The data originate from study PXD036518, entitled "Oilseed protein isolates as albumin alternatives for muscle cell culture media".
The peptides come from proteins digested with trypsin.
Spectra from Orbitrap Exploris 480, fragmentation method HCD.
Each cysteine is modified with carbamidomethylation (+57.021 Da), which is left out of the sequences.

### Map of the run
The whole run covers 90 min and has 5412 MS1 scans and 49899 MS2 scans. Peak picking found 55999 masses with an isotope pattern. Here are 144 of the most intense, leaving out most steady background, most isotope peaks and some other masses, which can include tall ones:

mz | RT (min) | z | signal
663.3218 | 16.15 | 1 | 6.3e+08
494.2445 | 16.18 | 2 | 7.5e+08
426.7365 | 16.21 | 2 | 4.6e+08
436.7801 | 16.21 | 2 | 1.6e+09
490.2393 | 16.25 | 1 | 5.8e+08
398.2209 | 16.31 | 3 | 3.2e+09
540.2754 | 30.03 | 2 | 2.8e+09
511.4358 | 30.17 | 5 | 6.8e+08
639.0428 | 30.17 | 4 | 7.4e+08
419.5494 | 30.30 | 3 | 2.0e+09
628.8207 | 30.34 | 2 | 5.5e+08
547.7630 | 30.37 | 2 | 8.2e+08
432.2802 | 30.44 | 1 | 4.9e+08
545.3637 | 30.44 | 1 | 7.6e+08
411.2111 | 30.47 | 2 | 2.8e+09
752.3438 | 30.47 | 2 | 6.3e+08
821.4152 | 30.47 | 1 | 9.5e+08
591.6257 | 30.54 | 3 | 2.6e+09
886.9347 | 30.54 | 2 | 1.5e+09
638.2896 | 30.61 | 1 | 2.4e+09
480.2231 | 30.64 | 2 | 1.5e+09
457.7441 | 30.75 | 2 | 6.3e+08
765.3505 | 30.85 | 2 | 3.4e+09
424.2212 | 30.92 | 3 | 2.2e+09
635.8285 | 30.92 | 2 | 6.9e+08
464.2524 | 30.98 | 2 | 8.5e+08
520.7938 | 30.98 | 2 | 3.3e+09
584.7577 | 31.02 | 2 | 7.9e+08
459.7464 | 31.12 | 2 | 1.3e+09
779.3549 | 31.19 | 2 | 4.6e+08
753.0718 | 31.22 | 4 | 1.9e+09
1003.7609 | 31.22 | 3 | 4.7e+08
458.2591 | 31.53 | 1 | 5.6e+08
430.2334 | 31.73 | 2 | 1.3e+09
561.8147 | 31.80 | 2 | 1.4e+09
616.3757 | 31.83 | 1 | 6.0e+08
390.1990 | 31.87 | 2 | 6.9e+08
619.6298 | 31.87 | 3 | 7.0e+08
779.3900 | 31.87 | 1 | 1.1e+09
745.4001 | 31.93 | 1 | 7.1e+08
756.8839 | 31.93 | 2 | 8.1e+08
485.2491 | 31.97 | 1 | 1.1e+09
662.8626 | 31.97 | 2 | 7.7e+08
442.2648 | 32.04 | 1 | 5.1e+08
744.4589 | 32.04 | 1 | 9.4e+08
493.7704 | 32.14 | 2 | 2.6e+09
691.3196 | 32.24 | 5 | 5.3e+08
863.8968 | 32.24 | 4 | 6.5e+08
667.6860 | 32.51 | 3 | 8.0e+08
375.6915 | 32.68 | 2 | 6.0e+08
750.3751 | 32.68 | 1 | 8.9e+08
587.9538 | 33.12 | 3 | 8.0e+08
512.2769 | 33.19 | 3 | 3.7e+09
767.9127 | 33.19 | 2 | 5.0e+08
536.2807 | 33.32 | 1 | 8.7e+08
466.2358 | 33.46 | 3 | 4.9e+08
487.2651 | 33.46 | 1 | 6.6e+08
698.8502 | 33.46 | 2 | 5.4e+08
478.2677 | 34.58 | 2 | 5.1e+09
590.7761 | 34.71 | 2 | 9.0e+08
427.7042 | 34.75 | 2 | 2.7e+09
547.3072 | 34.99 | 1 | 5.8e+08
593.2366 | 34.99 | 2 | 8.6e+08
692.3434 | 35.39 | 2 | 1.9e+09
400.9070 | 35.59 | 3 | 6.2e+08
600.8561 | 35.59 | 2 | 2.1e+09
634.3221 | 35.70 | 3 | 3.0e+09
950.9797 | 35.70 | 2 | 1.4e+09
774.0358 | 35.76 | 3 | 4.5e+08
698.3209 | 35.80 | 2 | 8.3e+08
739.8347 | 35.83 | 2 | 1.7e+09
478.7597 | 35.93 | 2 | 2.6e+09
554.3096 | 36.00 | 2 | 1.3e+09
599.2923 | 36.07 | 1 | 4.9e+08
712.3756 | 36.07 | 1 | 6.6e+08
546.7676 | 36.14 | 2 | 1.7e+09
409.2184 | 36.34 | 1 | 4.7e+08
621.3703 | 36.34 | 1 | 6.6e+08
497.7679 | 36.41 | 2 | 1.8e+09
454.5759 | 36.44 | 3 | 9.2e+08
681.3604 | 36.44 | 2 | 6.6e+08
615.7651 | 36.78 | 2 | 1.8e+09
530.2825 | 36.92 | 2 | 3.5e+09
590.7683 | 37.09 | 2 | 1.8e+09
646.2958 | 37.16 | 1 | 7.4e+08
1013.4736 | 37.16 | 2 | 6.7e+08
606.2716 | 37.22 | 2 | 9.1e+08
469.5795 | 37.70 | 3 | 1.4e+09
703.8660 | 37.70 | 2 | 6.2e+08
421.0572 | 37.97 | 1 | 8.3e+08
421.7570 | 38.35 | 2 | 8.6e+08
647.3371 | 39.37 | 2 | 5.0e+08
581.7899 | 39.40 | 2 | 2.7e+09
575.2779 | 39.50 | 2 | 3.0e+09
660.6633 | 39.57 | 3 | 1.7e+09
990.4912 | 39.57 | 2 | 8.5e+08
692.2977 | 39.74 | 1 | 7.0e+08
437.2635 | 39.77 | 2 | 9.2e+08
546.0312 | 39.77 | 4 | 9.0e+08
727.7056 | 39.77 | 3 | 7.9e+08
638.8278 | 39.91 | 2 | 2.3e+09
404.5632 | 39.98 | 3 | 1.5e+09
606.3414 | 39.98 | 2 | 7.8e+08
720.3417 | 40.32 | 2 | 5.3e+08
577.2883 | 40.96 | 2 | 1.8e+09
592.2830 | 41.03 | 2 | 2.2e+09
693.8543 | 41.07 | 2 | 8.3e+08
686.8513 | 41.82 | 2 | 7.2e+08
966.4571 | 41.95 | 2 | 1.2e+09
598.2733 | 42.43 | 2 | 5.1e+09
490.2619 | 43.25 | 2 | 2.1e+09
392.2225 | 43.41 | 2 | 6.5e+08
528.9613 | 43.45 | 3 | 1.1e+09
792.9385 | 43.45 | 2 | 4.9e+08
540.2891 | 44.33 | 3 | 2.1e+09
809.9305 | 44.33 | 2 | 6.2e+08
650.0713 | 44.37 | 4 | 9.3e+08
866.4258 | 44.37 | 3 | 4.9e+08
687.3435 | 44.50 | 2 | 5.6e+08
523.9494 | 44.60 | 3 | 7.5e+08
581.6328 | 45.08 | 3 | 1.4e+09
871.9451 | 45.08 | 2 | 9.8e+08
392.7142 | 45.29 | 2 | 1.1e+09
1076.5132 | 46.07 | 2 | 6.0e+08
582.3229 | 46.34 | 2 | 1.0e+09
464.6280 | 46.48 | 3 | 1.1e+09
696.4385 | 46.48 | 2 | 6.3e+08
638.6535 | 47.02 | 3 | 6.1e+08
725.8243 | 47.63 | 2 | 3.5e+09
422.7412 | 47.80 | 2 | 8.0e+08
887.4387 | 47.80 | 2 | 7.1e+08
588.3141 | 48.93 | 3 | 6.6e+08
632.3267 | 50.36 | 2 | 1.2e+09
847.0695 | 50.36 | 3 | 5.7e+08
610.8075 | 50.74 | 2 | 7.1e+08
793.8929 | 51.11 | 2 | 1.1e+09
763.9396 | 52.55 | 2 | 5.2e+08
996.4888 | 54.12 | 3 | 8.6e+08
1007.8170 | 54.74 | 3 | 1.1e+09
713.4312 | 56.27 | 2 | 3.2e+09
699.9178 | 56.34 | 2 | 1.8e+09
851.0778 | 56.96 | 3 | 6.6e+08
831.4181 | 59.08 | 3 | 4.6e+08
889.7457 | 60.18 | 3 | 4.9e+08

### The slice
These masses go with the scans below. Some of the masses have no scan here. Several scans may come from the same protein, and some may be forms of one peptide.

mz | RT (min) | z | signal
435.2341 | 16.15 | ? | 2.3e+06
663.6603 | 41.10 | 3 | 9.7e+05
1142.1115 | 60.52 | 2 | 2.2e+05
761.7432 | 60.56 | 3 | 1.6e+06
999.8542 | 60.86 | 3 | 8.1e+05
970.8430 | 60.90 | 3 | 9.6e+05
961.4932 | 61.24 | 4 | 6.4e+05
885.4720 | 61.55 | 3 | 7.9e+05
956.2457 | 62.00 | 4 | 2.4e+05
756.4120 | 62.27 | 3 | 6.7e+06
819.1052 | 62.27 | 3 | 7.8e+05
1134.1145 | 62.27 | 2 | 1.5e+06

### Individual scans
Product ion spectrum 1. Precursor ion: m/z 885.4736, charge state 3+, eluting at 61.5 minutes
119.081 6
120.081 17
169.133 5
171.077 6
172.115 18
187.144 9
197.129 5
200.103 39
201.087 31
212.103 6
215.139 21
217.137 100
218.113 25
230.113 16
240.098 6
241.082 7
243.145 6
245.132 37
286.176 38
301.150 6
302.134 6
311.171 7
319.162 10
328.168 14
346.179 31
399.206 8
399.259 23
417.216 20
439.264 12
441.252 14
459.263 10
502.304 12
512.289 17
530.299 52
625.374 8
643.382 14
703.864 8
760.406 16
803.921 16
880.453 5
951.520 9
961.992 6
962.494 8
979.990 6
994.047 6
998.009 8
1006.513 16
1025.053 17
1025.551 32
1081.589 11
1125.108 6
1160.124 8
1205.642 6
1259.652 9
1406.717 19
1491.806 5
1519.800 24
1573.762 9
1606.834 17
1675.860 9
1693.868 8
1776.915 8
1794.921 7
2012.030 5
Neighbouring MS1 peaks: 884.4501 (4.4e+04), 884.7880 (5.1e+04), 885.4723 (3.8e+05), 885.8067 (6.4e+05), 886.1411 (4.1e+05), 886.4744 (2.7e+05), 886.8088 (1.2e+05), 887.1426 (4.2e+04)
Labelled peaks: 120.081 Imm-F; 169.133 internal PV-CO; 187.144 internal IT-CO; 197.129 internal PV; 200.103 y2-H2O; 201.087 y2-NH3; 212.103 internal TQ-H2O; 215.139 internal IT; 217.137 a2; 218.113 y2; 230.113 internal TQ; 243.145 internal NK; 245.132 b2; 286.176 internal TLA; 301.150 y3-H2O; 302.134 y3-NH3; 311.171 internal PVN; 319.162 y3; 328.168 b3-H2O; 346.179 b3; 399.259 internal ITLA; 439.264 internal PVNK; 441.252 b4-H2O; 459.263 b4; 502.304 a5; 512.289 b5-H2O; 530.299 b5; 625.374 b6-H2O; 643.382 b6; 951.520 b17^2; 998.009 y18-NH3^2; 1006.513 y18^2; 1025.053 b18^2; 1025.551 b18^2 isotope; 1081.589 b19^2; 1125.108 b20^2; 1160.124 b21-NH3^2; 1205.642 y22^2; 1573.762 y14; 2012.030 y18
Putative IDs:
1. MITLAIPVNKPGRFESFFLSSTQA (99%)
From: Beta-conglycinin alpha' subunit (CG-1, P11827)

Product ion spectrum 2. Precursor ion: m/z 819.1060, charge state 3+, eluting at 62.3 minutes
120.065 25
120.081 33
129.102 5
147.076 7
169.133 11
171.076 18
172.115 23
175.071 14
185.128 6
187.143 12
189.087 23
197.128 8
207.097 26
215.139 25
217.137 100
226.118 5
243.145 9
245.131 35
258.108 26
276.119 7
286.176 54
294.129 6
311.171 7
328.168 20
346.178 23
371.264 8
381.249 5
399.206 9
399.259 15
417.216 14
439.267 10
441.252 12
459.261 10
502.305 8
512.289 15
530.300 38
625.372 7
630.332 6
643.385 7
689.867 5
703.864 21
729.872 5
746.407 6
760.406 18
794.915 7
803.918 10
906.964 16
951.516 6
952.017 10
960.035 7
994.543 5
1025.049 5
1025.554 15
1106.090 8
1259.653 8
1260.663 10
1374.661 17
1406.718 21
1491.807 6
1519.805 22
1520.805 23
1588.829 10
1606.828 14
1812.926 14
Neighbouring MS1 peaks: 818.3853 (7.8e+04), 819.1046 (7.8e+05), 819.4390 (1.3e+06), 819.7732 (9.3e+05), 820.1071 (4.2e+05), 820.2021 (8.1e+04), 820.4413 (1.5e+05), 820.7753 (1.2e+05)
Against scan 1, the neutral mass is about 199.10 Da lighter. The peaks in common include that scan's b2, b3, b4, b5, b6, b17^2 and b18^2. Shifted by that mass, divided by the ion's charge: scan 1's y14 to 1374.661 (y12 here), y18 to 1812.926 (y16 here), y18^2 to 906.964 (y16^2 here), y22^2 to 1106.090 (y20^2 here).
Labelled peaks: 120.065 y1; 120.081 Imm-F; 147.076 internal SS-CO; 169.133 internal PV-CO; 175.071 internal SS; 185.128 internal LA; 187.143 internal IT-CO; 189.087 y2-H2O; 197.128 internal PV; 207.097 y2; 215.139 internal IT; 217.137 a2; 243.145 internal NK; 245.131 b2; 276.119 y3-H2O; 286.176 internal TLA; 294.129 y3; 311.171 internal PVN; 328.168 b3-H2O; 346.178 b3; 381.249 internal AIPV; 399.259 internal ITLA; 439.267 internal PVNK; 441.252 b4-H2O; 459.261 b4; 502.305 a5; 512.289 b5-H2O; 530.300 b5; 625.372 b6-H2O; 643.385 b6; 906.964 y16^2; 951.516 b17^2; 952.017 b17^2 isotope; 1025.049 b18^2; 1106.090 y20^2; 1374.661 y12; 1812.926 y16
Putative IDs:
1. MITLAIPVNKPGRFESFFLSST (99%)
From: Beta-conglycinin alpha' subunit (CG-1, P11827)

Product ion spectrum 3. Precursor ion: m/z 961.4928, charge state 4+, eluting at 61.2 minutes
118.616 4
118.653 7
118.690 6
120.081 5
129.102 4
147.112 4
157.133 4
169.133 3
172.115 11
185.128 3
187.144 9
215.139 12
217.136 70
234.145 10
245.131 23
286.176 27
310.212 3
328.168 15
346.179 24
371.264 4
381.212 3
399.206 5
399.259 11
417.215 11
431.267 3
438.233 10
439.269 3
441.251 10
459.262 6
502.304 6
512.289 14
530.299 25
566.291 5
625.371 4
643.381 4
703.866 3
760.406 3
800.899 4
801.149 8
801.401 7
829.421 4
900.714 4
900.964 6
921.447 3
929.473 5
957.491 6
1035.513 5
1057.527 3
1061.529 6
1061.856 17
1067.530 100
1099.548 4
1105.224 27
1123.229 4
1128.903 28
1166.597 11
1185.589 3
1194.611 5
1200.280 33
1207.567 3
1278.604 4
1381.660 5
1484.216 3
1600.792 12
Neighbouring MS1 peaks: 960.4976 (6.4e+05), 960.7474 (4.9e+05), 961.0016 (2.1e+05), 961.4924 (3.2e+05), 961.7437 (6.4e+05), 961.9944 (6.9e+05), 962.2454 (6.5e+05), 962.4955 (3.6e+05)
Labelled peaks: 120.081 Imm-F; 129.102 y1-H2O; 147.112 y1; 157.133 internal LA-CO; 185.128 internal LA; 187.144 internal IT-CO; 215.139 internal IT; 217.136 a2; 234.145 y2; 245.131 b2; 286.176 internal TLA; 310.212 internal IPV; 328.168 b3-H2O; 346.179 b3; 381.212 y3; 399.259 internal ITLA; 431.267 a4; 438.233 y4; 441.251 b4-H2O; 459.262 b4; 502.304 a5; 512.289 b5-H2O; 530.299 b5; 566.291 y5; 625.371 b6-H2O; 643.381 b6; 921.447 y24^3; 929.473 y8; 1057.527 y9; 1067.530 y28^3; 1105.224 y29^3; 1128.903 y30^3; 1166.597 y31^3; 1185.589 y10; 1200.280 y32^3; 1381.660 y24^2; 1600.792 y28^2
Putative IDs:
1. MITLAIPVNKPGRFESFFLSSTQAQQSYLQGFSK with a sodium ion in place of a proton (+21.982 Da); the site is not settled (40%)
From: Beta-conglycinin alpha' subunit (CG-1, P11827), if the peptide is right

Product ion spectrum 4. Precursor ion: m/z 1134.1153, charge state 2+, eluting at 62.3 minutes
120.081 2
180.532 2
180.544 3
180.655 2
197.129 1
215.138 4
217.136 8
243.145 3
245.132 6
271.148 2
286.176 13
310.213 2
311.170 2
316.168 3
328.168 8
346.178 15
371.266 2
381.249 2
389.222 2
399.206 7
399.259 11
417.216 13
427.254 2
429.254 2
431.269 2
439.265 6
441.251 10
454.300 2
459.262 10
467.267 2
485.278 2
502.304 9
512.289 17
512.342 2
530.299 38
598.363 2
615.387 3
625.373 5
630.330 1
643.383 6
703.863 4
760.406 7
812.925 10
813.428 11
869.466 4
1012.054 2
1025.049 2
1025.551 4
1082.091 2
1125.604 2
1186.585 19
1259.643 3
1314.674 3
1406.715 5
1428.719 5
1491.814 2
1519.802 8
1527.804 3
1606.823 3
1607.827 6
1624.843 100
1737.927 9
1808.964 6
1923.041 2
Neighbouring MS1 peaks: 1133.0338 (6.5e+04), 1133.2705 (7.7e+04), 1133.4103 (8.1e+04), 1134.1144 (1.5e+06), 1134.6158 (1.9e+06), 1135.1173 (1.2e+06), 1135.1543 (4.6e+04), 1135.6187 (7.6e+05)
Relative to scan 2, this peptide measures about 188.08 Da lighter. The two peak together, so the shorter may have broken off the longer in the ion source. Shared peaks include scan 2's b2, b3, b4, b5, b6 and b18^2. Moved by the same mass, divided by the ion's charge: that scan's y12 to 1186.585 (y10 here), y16 to 1624.843 (y14 here), y16^2 to 812.925 (y14^2 here), y20^2 to 1012.054 (y18^2 here).
Labelled peaks: 120.081 Imm-F; 197.129 internal PV; 215.138 internal IT; 217.136 a2; 243.145 internal NK; 245.132 b2; 286.176 internal TLA; 310.213 internal IPV; 311.170 internal PVN; 328.168 b3-H2O; 346.178 b3; 381.249 internal AIPV; 399.259 internal ITLA; 431.269 a4; 439.265 internal PVNK; 441.251 b4-H2O; 459.262 b4; 502.304 a5; 512.289 b5-H2O; 530.299 b5; 615.387 a6; 625.373 b6-H2O; 643.383 b6; 812.925 y14^2; 813.428 y14^2 isotope; 869.466 y15^2; 1012.054 y18^2; 1025.049 b18^2; 1025.551 b18^2 isotope; 1125.604 precursor-NH3^2; 1186.585 y10; 1314.674 y11; 1428.719 y12; 1527.804 y13; 1606.823 y14-H2O; 1607.827 y14-NH3; 1624.843 y14; 1737.927 y15; 1808.964 y16
Putative IDs:
1. MITLAIPVNKPGRFESFFLS (99%)
From: Beta-conglycinin alpha' subunit (CG-1, P11827)

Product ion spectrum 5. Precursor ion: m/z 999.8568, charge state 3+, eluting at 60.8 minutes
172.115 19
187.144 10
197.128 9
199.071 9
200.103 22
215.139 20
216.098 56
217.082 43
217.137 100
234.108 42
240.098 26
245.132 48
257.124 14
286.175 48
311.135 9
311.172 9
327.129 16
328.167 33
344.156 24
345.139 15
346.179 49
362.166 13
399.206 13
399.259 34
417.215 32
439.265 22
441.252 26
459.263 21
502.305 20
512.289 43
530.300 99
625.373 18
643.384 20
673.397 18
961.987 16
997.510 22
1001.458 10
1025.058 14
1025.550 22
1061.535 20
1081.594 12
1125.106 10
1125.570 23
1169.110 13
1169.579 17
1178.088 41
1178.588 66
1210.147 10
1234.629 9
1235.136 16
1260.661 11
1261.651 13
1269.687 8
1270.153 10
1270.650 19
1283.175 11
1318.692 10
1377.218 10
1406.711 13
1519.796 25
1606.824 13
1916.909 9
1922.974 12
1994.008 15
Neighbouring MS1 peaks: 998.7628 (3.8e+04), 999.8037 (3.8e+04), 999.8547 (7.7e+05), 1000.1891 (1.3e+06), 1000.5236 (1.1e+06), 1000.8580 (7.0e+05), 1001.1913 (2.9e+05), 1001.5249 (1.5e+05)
Against scan 1, the neutral mass is about 343.15 Da heavier. Shared peaks include that scan's b2, b3, b4, b5, b6, b18^2, b19^2 and b20^2. Shifted by that mass, divided by the ion's charge: that scan's y14 to 1916.909 (y17 here), y18^2 to 1178.088 (y21^2 here), y22^2 to 1377.218 (y25^2 here).
Labelled peaks: 187.144 internal IT-CO; 197.128 internal PV; 200.103 internal QA; 215.139 internal IT; 216.098 y2-H2O; 217.082 y2-NH3; 217.137 a2; 234.108 y2; 245.132 b2; 257.124 internal QQ; 286.175 internal TLA; 311.172 internal PVN; 328.167 b3-H2O; 344.156 y3-H2O; 345.139 y3-NH3; 346.179 b3; 362.166 y3; 399.259 internal ITLA; 439.265 internal PVNK; 441.252 b4-H2O; 459.263 b4; 502.305 a5; 512.289 b5-H2O; 530.300 b5; 625.373 b6-H2O; 643.384 b6; 1025.058 b18^2; 1081.594 b19^2; 1125.106 b20^2; 1169.579 y21-NH3^2; 1178.088 y21^2; 1178.588 y21^2 isotope; 1210.147 b22-H2O^2; 1234.629 y22^2; 1235.136 y22^2 isotope; 1270.153 y23^2; 1270.650 y23^2 isotope; 1283.175 b23^2; 1318.692 b24^2; 1377.218 y25^2; 1916.909 y17
Putative IDs:
1. MITLAIPVNKPGRFESFFLSSTQAQQS (90%)
From: Beta-conglycinin alpha' subunit (CG-1, P11827)

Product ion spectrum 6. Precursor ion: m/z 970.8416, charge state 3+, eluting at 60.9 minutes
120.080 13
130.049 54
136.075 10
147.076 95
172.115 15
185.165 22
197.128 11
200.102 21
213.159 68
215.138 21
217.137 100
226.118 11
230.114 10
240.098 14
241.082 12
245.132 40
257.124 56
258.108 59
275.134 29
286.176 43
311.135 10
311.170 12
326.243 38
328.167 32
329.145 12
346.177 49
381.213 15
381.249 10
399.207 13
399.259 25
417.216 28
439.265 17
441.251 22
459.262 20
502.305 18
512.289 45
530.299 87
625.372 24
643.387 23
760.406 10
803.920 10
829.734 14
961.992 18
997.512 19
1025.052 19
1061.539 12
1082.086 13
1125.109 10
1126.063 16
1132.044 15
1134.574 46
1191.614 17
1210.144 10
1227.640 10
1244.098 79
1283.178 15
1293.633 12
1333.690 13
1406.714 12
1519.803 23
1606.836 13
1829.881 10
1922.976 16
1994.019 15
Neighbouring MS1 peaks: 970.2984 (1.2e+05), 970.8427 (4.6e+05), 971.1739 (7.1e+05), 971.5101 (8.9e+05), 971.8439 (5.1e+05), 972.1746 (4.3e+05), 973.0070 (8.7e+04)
Against scan 5, this peptide measures about 87.05 Da lighter. Shared peaks include scan 5's b2, b3, b4, b5, b6, b18^2, b20^2 and b23^2. Shifted by that mass, divided by the ion's charge: that scan's y17 to 1829.881 (y16 here), y21^2 to 1134.574 (y20^2 here), y25^2 to 1333.690 (y24^2 here).
Labelled peaks: 120.080 Imm-F; 130.049 y1-NH3; 147.076 y1; 197.128 internal PV; 200.102 internal QA; 215.138 internal IT; 217.137 a2; 230.114 internal TQ; 245.132 b2; 257.124 y2-H2O; 258.108 y2-NH3; 275.134 y2; 286.176 internal TLA; 311.170 internal PVN; 328.167 b3-H2O; 329.145 y3-NH3; 346.177 b3; 381.249 internal AIPV; 399.259 internal ITLA; 439.265 internal PVNK; 441.251 b4-H2O; 459.262 b4; 502.305 a5; 512.289 b5-H2O; 530.299 b5; 625.372 b6-H2O; 643.387 b6; 1025.052 b18^2; 1125.109 b20^2; 1126.063 y20-NH3^2; 1134.574 y20^2; 1210.144 b22-H2O^2; 1283.178 b23^2; 1333.690 y24^2; 1829.881 y16
Putative IDs:
1. MITLAIPVNKPGRFESFFLSSTQAQQ (90%)
From: Beta-conglycinin alpha' subunit (CG-1, P11827)

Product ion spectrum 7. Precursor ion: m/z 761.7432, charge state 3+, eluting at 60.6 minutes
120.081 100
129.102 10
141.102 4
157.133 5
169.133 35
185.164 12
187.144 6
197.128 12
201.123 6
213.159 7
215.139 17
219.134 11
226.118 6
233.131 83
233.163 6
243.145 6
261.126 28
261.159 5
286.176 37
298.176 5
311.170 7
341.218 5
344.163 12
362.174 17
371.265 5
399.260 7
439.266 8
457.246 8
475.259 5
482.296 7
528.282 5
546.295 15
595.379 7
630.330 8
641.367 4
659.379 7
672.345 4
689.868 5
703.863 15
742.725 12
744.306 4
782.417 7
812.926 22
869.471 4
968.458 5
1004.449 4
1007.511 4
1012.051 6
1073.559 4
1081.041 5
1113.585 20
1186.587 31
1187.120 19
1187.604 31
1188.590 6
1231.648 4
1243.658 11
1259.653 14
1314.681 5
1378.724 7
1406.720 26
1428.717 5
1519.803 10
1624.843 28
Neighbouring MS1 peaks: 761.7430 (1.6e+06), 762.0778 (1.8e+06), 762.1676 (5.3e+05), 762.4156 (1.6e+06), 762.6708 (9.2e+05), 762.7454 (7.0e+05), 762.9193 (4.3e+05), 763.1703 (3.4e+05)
Compared with scan 4, this peptide measures about 15.99 Da heavier. Shared peaks include scan 4's y10, y11, y12, y14, y14^2, y15^2 and y18^2. Shifted by that mass: that scan's b2 to 261.126, b3 to 362.174, b4 to 475.259, b5 to 546.295, b6 to 659.379.
Labelled peaks: 120.081 Imm-F; 187.144 internal IT-CO; 197.128 b2-CH4SO; 201.123 y2-H2O; 215.139 internal IT; 219.134 y2; 233.131 a2; 233.163 internal FL-CO; 243.145 internal NK; 261.126 b2; 261.159 internal FL; 286.176 internal TLA; 298.176 b3-CH4SO; 311.170 internal PVN; 344.163 b3-H2O; 362.174 b3; 399.260 internal ITLA; 439.266 internal PVNK; 457.246 b4-H2O; 475.259 b4; 482.296 b5-CH4SO; 528.282 b5-H2O; 546.295 b5; 595.379 b6-CH4SO; 641.367 b6-H2O; 659.379 b6; 812.926 y14^2; 869.471 y15^2; 1012.051 y18^2; 1186.587 y10; 1314.681 y11; 1428.717 y12; 1624.843 y14
Putative IDs:
1. M[Oxidation]ITLAIPVNKPGRFESFFLS (90%)
From: Beta-conglycinin alpha' subunit (CG-1, P11827)

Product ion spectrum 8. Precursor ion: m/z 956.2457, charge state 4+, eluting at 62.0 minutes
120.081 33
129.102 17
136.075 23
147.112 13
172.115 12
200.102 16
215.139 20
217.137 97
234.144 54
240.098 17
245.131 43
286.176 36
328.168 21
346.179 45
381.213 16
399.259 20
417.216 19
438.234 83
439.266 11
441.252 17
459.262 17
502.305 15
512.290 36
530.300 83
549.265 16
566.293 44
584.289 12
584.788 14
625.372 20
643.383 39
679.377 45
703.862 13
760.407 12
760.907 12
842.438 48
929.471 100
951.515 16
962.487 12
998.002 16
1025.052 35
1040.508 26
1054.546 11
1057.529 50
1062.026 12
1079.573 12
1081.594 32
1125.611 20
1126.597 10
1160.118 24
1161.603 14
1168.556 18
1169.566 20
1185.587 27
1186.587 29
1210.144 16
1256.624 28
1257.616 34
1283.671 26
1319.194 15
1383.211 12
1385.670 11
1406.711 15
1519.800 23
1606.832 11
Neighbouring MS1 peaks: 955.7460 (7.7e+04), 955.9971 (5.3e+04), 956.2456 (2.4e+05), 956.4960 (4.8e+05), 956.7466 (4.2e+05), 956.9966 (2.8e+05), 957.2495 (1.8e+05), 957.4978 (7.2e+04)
Against scan 5, this peptide measures about 824.41 Da heavier. The peaks in common include that scan's b2, b3, b4, b5, b6, b18^2 and b19^2.
Labelled peaks: 120.081 Imm-F; 129.102 y1-H2O; 136.075 Imm-Y; 147.112 y1; 200.102 internal AQ; 215.139 internal IT; 217.137 a2; 234.144 y2; 245.131 b2; 286.176 internal TLA; 328.168 b3-H2O; 346.179 b3; 381.213 y3; 399.259 internal ITLA; 438.234 y4; 439.266 internal PVNK; 441.252 b4-H2O; 459.262 b4; 502.305 a5; 512.290 b5-H2O; 530.300 b5; 549.265 y5-NH3; 566.293 y5; 584.289 y10-H2O^2; 584.788 y10-NH3^2; 625.372 b6-H2O; 643.383 b6; 679.377 y6; 842.438 y7; 929.471 y8; 951.515 b17^2; 1025.052 b18^2; 1040.508 y9-NH3; 1057.529 y9; 1081.594 b19^2; 1160.118 b21-NH3^2; 1168.556 y10-NH3; 1169.566 y10-NH3 isotope; 1185.587 y10; 1186.587 y10 isotope; 1210.144 b22-H2O^2; 1256.624 y11; 1283.671 b23^2; 1319.194 b24^2; 1383.211 b25^2; 1385.670 y12
Putative IDs:
1. MITLAIPVNKPGRFESFFLSSTQ[Deamidated]AQQSYLQGFSK (95%)
From: Beta-conglycinin alpha' subunit (CG-1, P11827)

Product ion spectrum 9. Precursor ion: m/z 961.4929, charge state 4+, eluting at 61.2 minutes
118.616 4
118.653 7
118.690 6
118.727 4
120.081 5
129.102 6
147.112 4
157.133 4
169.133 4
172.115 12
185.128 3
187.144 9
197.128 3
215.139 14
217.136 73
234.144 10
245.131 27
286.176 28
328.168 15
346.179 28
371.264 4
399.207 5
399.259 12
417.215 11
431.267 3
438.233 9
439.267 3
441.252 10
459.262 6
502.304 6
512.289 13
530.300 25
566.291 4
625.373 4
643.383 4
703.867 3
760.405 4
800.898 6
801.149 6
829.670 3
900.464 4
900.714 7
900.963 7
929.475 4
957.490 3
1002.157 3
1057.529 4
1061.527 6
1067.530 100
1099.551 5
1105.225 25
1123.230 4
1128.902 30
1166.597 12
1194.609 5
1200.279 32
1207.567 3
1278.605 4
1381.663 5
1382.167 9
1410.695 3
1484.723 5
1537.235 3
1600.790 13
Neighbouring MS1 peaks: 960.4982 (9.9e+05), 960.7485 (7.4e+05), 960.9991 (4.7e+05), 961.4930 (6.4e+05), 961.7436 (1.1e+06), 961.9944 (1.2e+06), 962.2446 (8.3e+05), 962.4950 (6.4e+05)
Labelled peaks: no assignments
Putative IDs: unknown

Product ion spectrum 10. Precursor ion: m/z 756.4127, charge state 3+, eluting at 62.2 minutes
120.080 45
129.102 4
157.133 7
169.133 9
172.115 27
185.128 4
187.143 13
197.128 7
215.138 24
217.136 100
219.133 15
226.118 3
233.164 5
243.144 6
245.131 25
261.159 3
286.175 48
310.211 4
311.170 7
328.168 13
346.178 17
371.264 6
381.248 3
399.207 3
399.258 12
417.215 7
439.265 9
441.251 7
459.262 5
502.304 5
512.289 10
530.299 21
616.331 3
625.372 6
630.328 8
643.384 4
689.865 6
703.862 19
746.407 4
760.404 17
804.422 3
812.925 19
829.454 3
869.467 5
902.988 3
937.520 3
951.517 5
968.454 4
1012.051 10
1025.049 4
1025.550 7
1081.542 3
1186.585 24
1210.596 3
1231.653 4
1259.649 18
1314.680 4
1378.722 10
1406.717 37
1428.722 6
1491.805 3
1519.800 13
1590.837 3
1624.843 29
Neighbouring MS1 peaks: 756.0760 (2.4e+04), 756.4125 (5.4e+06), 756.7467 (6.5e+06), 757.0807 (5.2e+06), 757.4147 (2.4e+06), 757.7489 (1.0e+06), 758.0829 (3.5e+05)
The same neutral mass as scan 4, in a different charge state and at about the same time. The peaks in common include that scan's b18^2, y10, y11, y12, y14, y14^2, y15^2 and y18^2.
Labelled peaks: 120.080 Imm-F; 157.133 internal LA-CO; 169.133 internal PV-CO; 185.128 internal LA; 187.143 internal IT-CO; 197.128 internal PV; 215.138 internal IT; 217.136 a2; 219.133 y2; 233.164 internal FL-CO; 243.144 internal NK; 245.131 b2; 261.159 internal FL; 286.175 internal TLA; 310.211 internal IPV; 311.170 internal PVN; 328.168 b3-H2O; 346.178 b3; 381.248 internal AIPV; 399.258 internal ITLA; 439.265 internal PVNK; 441.251 b4-H2O; 459.262 b4; 502.304 a5; 512.289 b5-H2O; 530.299 b5; 625.372 b6-H2O; 643.384 b6; 812.925 y14^2; 869.467 y15^2; 951.517 b17^2; 1012.051 y18^2; 1025.049 b18^2; 1025.550 b18^2 isotope; 1186.585 y10; 1314.680 y11; 1428.722 y12; 1624.843 y14
Putative IDs:
1. MITLAIPVNKPGRFESFFLS (99%)
From: Beta-conglycinin alpha' subunit (CG-1, P11827)

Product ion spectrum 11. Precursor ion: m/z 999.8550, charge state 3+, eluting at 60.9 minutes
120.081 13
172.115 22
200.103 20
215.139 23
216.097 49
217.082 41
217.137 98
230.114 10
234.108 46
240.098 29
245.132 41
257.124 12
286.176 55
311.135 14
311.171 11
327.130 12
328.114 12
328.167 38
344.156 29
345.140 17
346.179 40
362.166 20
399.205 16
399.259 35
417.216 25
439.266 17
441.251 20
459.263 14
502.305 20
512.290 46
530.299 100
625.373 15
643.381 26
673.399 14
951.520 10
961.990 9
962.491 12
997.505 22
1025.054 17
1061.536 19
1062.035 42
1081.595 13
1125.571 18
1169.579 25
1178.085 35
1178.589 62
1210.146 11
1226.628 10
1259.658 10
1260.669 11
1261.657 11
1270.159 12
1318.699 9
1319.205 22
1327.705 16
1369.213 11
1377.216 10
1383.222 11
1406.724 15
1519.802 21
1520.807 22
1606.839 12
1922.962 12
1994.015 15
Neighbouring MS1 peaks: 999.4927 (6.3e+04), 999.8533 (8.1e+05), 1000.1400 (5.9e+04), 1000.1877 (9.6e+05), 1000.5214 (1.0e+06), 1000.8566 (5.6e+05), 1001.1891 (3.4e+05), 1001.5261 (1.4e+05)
Same precursor as scan 5 and at about the same time. Shared peaks include that scan's b18^2, b19^2, b24^2, y2, y3, y21^2, y23^2 and y25^2.
Labelled peaks: 120.081 Imm-F; 200.103 internal QA; 215.139 internal IT; 216.097 y2-H2O; 217.082 y2-NH3; 217.137 a2; 230.114 internal TQ; 234.108 y2; 245.132 b2; 257.124 internal QQ; 286.176 internal TLA; 311.171 internal PVN; 328.167 b3-H2O; 344.156 y3-H2O; 345.140 y3-NH3; 346.179 b3; 362.166 y3; 399.259 internal ITLA; 439.266 internal PVNK; 441.251 b4-H2O; 459.263 b4; 502.305 a5; 512.290 b5-H2O; 530.299 b5; 625.373 b6-H2O; 643.381 b6; 951.520 b17^2; 1025.054 b18^2; 1081.595 b19^2; 1169.579 y21-NH3^2; 1178.085 y21^2; 1178.589 y21^2 isotope; 1210.146 b22-H2O^2; 1270.159 y23^2; 1318.699 b24^2; 1319.205 b24^2 isotope; 1377.216 y25^2
Putative IDs:
1. MITLAIPVNKPGRFESFFLSSTQAQQS (90%)
From: Beta-conglycinin alpha' subunit (CG-1, P11827)

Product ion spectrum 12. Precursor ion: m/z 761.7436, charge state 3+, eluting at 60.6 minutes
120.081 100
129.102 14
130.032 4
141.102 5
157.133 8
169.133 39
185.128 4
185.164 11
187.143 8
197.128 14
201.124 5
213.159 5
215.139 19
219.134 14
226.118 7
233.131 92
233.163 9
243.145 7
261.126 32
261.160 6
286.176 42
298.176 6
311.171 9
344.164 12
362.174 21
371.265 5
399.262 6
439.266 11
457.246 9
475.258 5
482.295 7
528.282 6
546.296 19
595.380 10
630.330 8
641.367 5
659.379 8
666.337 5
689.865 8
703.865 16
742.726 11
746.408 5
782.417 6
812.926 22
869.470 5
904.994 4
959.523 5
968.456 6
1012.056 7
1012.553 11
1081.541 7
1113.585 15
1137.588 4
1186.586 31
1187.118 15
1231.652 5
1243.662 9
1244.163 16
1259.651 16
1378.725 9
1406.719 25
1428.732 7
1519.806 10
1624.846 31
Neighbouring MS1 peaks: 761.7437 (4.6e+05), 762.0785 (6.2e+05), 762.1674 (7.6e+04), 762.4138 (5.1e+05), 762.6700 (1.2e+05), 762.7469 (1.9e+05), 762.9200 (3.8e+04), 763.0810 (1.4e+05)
Same precursor as scan 7 and at about the same time. Shared peaks include that scan's b6, y2, y10, y12, y14, y14^2, y15^2 and y18^2.
Labelled peaks: 120.081 Imm-F; 157.133 internal LA-CO; 185.128 internal LA; 187.143 internal IT-CO; 197.128 b2-CH4SO; 201.124 y2-H2O; 215.139 internal IT; 219.134 y2; 233.131 a2; 233.163 internal FL-CO; 243.145 internal NK; 261.126 b2; 261.160 internal FL; 286.176 internal TLA; 298.176 b3-CH4SO; 311.171 internal PVN; 344.164 b3-H2O; 362.174 b3; 399.262 internal ITLA; 439.266 internal PVNK; 457.246 b4-H2O; 475.258 b4; 482.295 b5-CH4SO; 528.282 b5-H2O; 546.296 b5; 595.380 b6-CH4SO; 641.367 b6-H2O; 659.379 b6; 812.926 y14^2; 869.470 y15^2; 904.994 y16^2; 959.523 b17^2; 1012.056 y18^2; 1012.553 y18^2 isotope; 1186.586 y10; 1428.732 y12; 1624.846 y14
Putative IDs:
1. M[Oxidation]ITLAIPVNKPGRFESFFLS (90%)
From: Beta-conglycinin alpha' subunit (CG-1, P11827)

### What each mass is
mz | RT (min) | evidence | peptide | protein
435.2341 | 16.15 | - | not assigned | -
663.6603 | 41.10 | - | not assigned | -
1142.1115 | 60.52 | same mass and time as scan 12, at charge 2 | M[Oxidation]ITLAIPVNKPGRFESFFLS | CG-1
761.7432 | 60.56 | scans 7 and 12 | M[Oxidation]ITLAIPVNKPGRFESFFLS | CG-1
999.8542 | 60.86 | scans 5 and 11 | MITLAIPVNKPGRFESFFLSSTQAQQS | CG-1
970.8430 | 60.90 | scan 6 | MITLAIPVNKPGRFESFFLSSTQAQQ | CG-1
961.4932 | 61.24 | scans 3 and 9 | MITLAIPVNKPGRFESFFLSSTQAQQSYLQGFSK plus a sodium ion in place of a proton (+21.982 Da), site not determined (only a guess) | CG-1, if the peptide is right
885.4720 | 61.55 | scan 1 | MITLAIPVNKPGRFESFFLSSTQA | CG-1
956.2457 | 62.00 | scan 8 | MITLAIPVNKPGRFESFFLSSTQ[Deamidated]AQQSYLQGFSK | CG-1
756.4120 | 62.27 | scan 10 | MITLAIPVNKPGRFESFFLS | CG-1
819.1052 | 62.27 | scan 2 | MITLAIPVNKPGRFESFFLSST | CG-1
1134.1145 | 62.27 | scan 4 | MITLAIPVNKPGRFESFFLS | CG-1

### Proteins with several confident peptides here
- Scans 1, 2, 4, 5, 6, 7, 8, 10, 11 and 12: 6 peptides of Beta-conglycinin alpha' subunit (CG-1, P11827). These scans cover residues 322-355 of its 621 residues. Scan 3 may belong here too.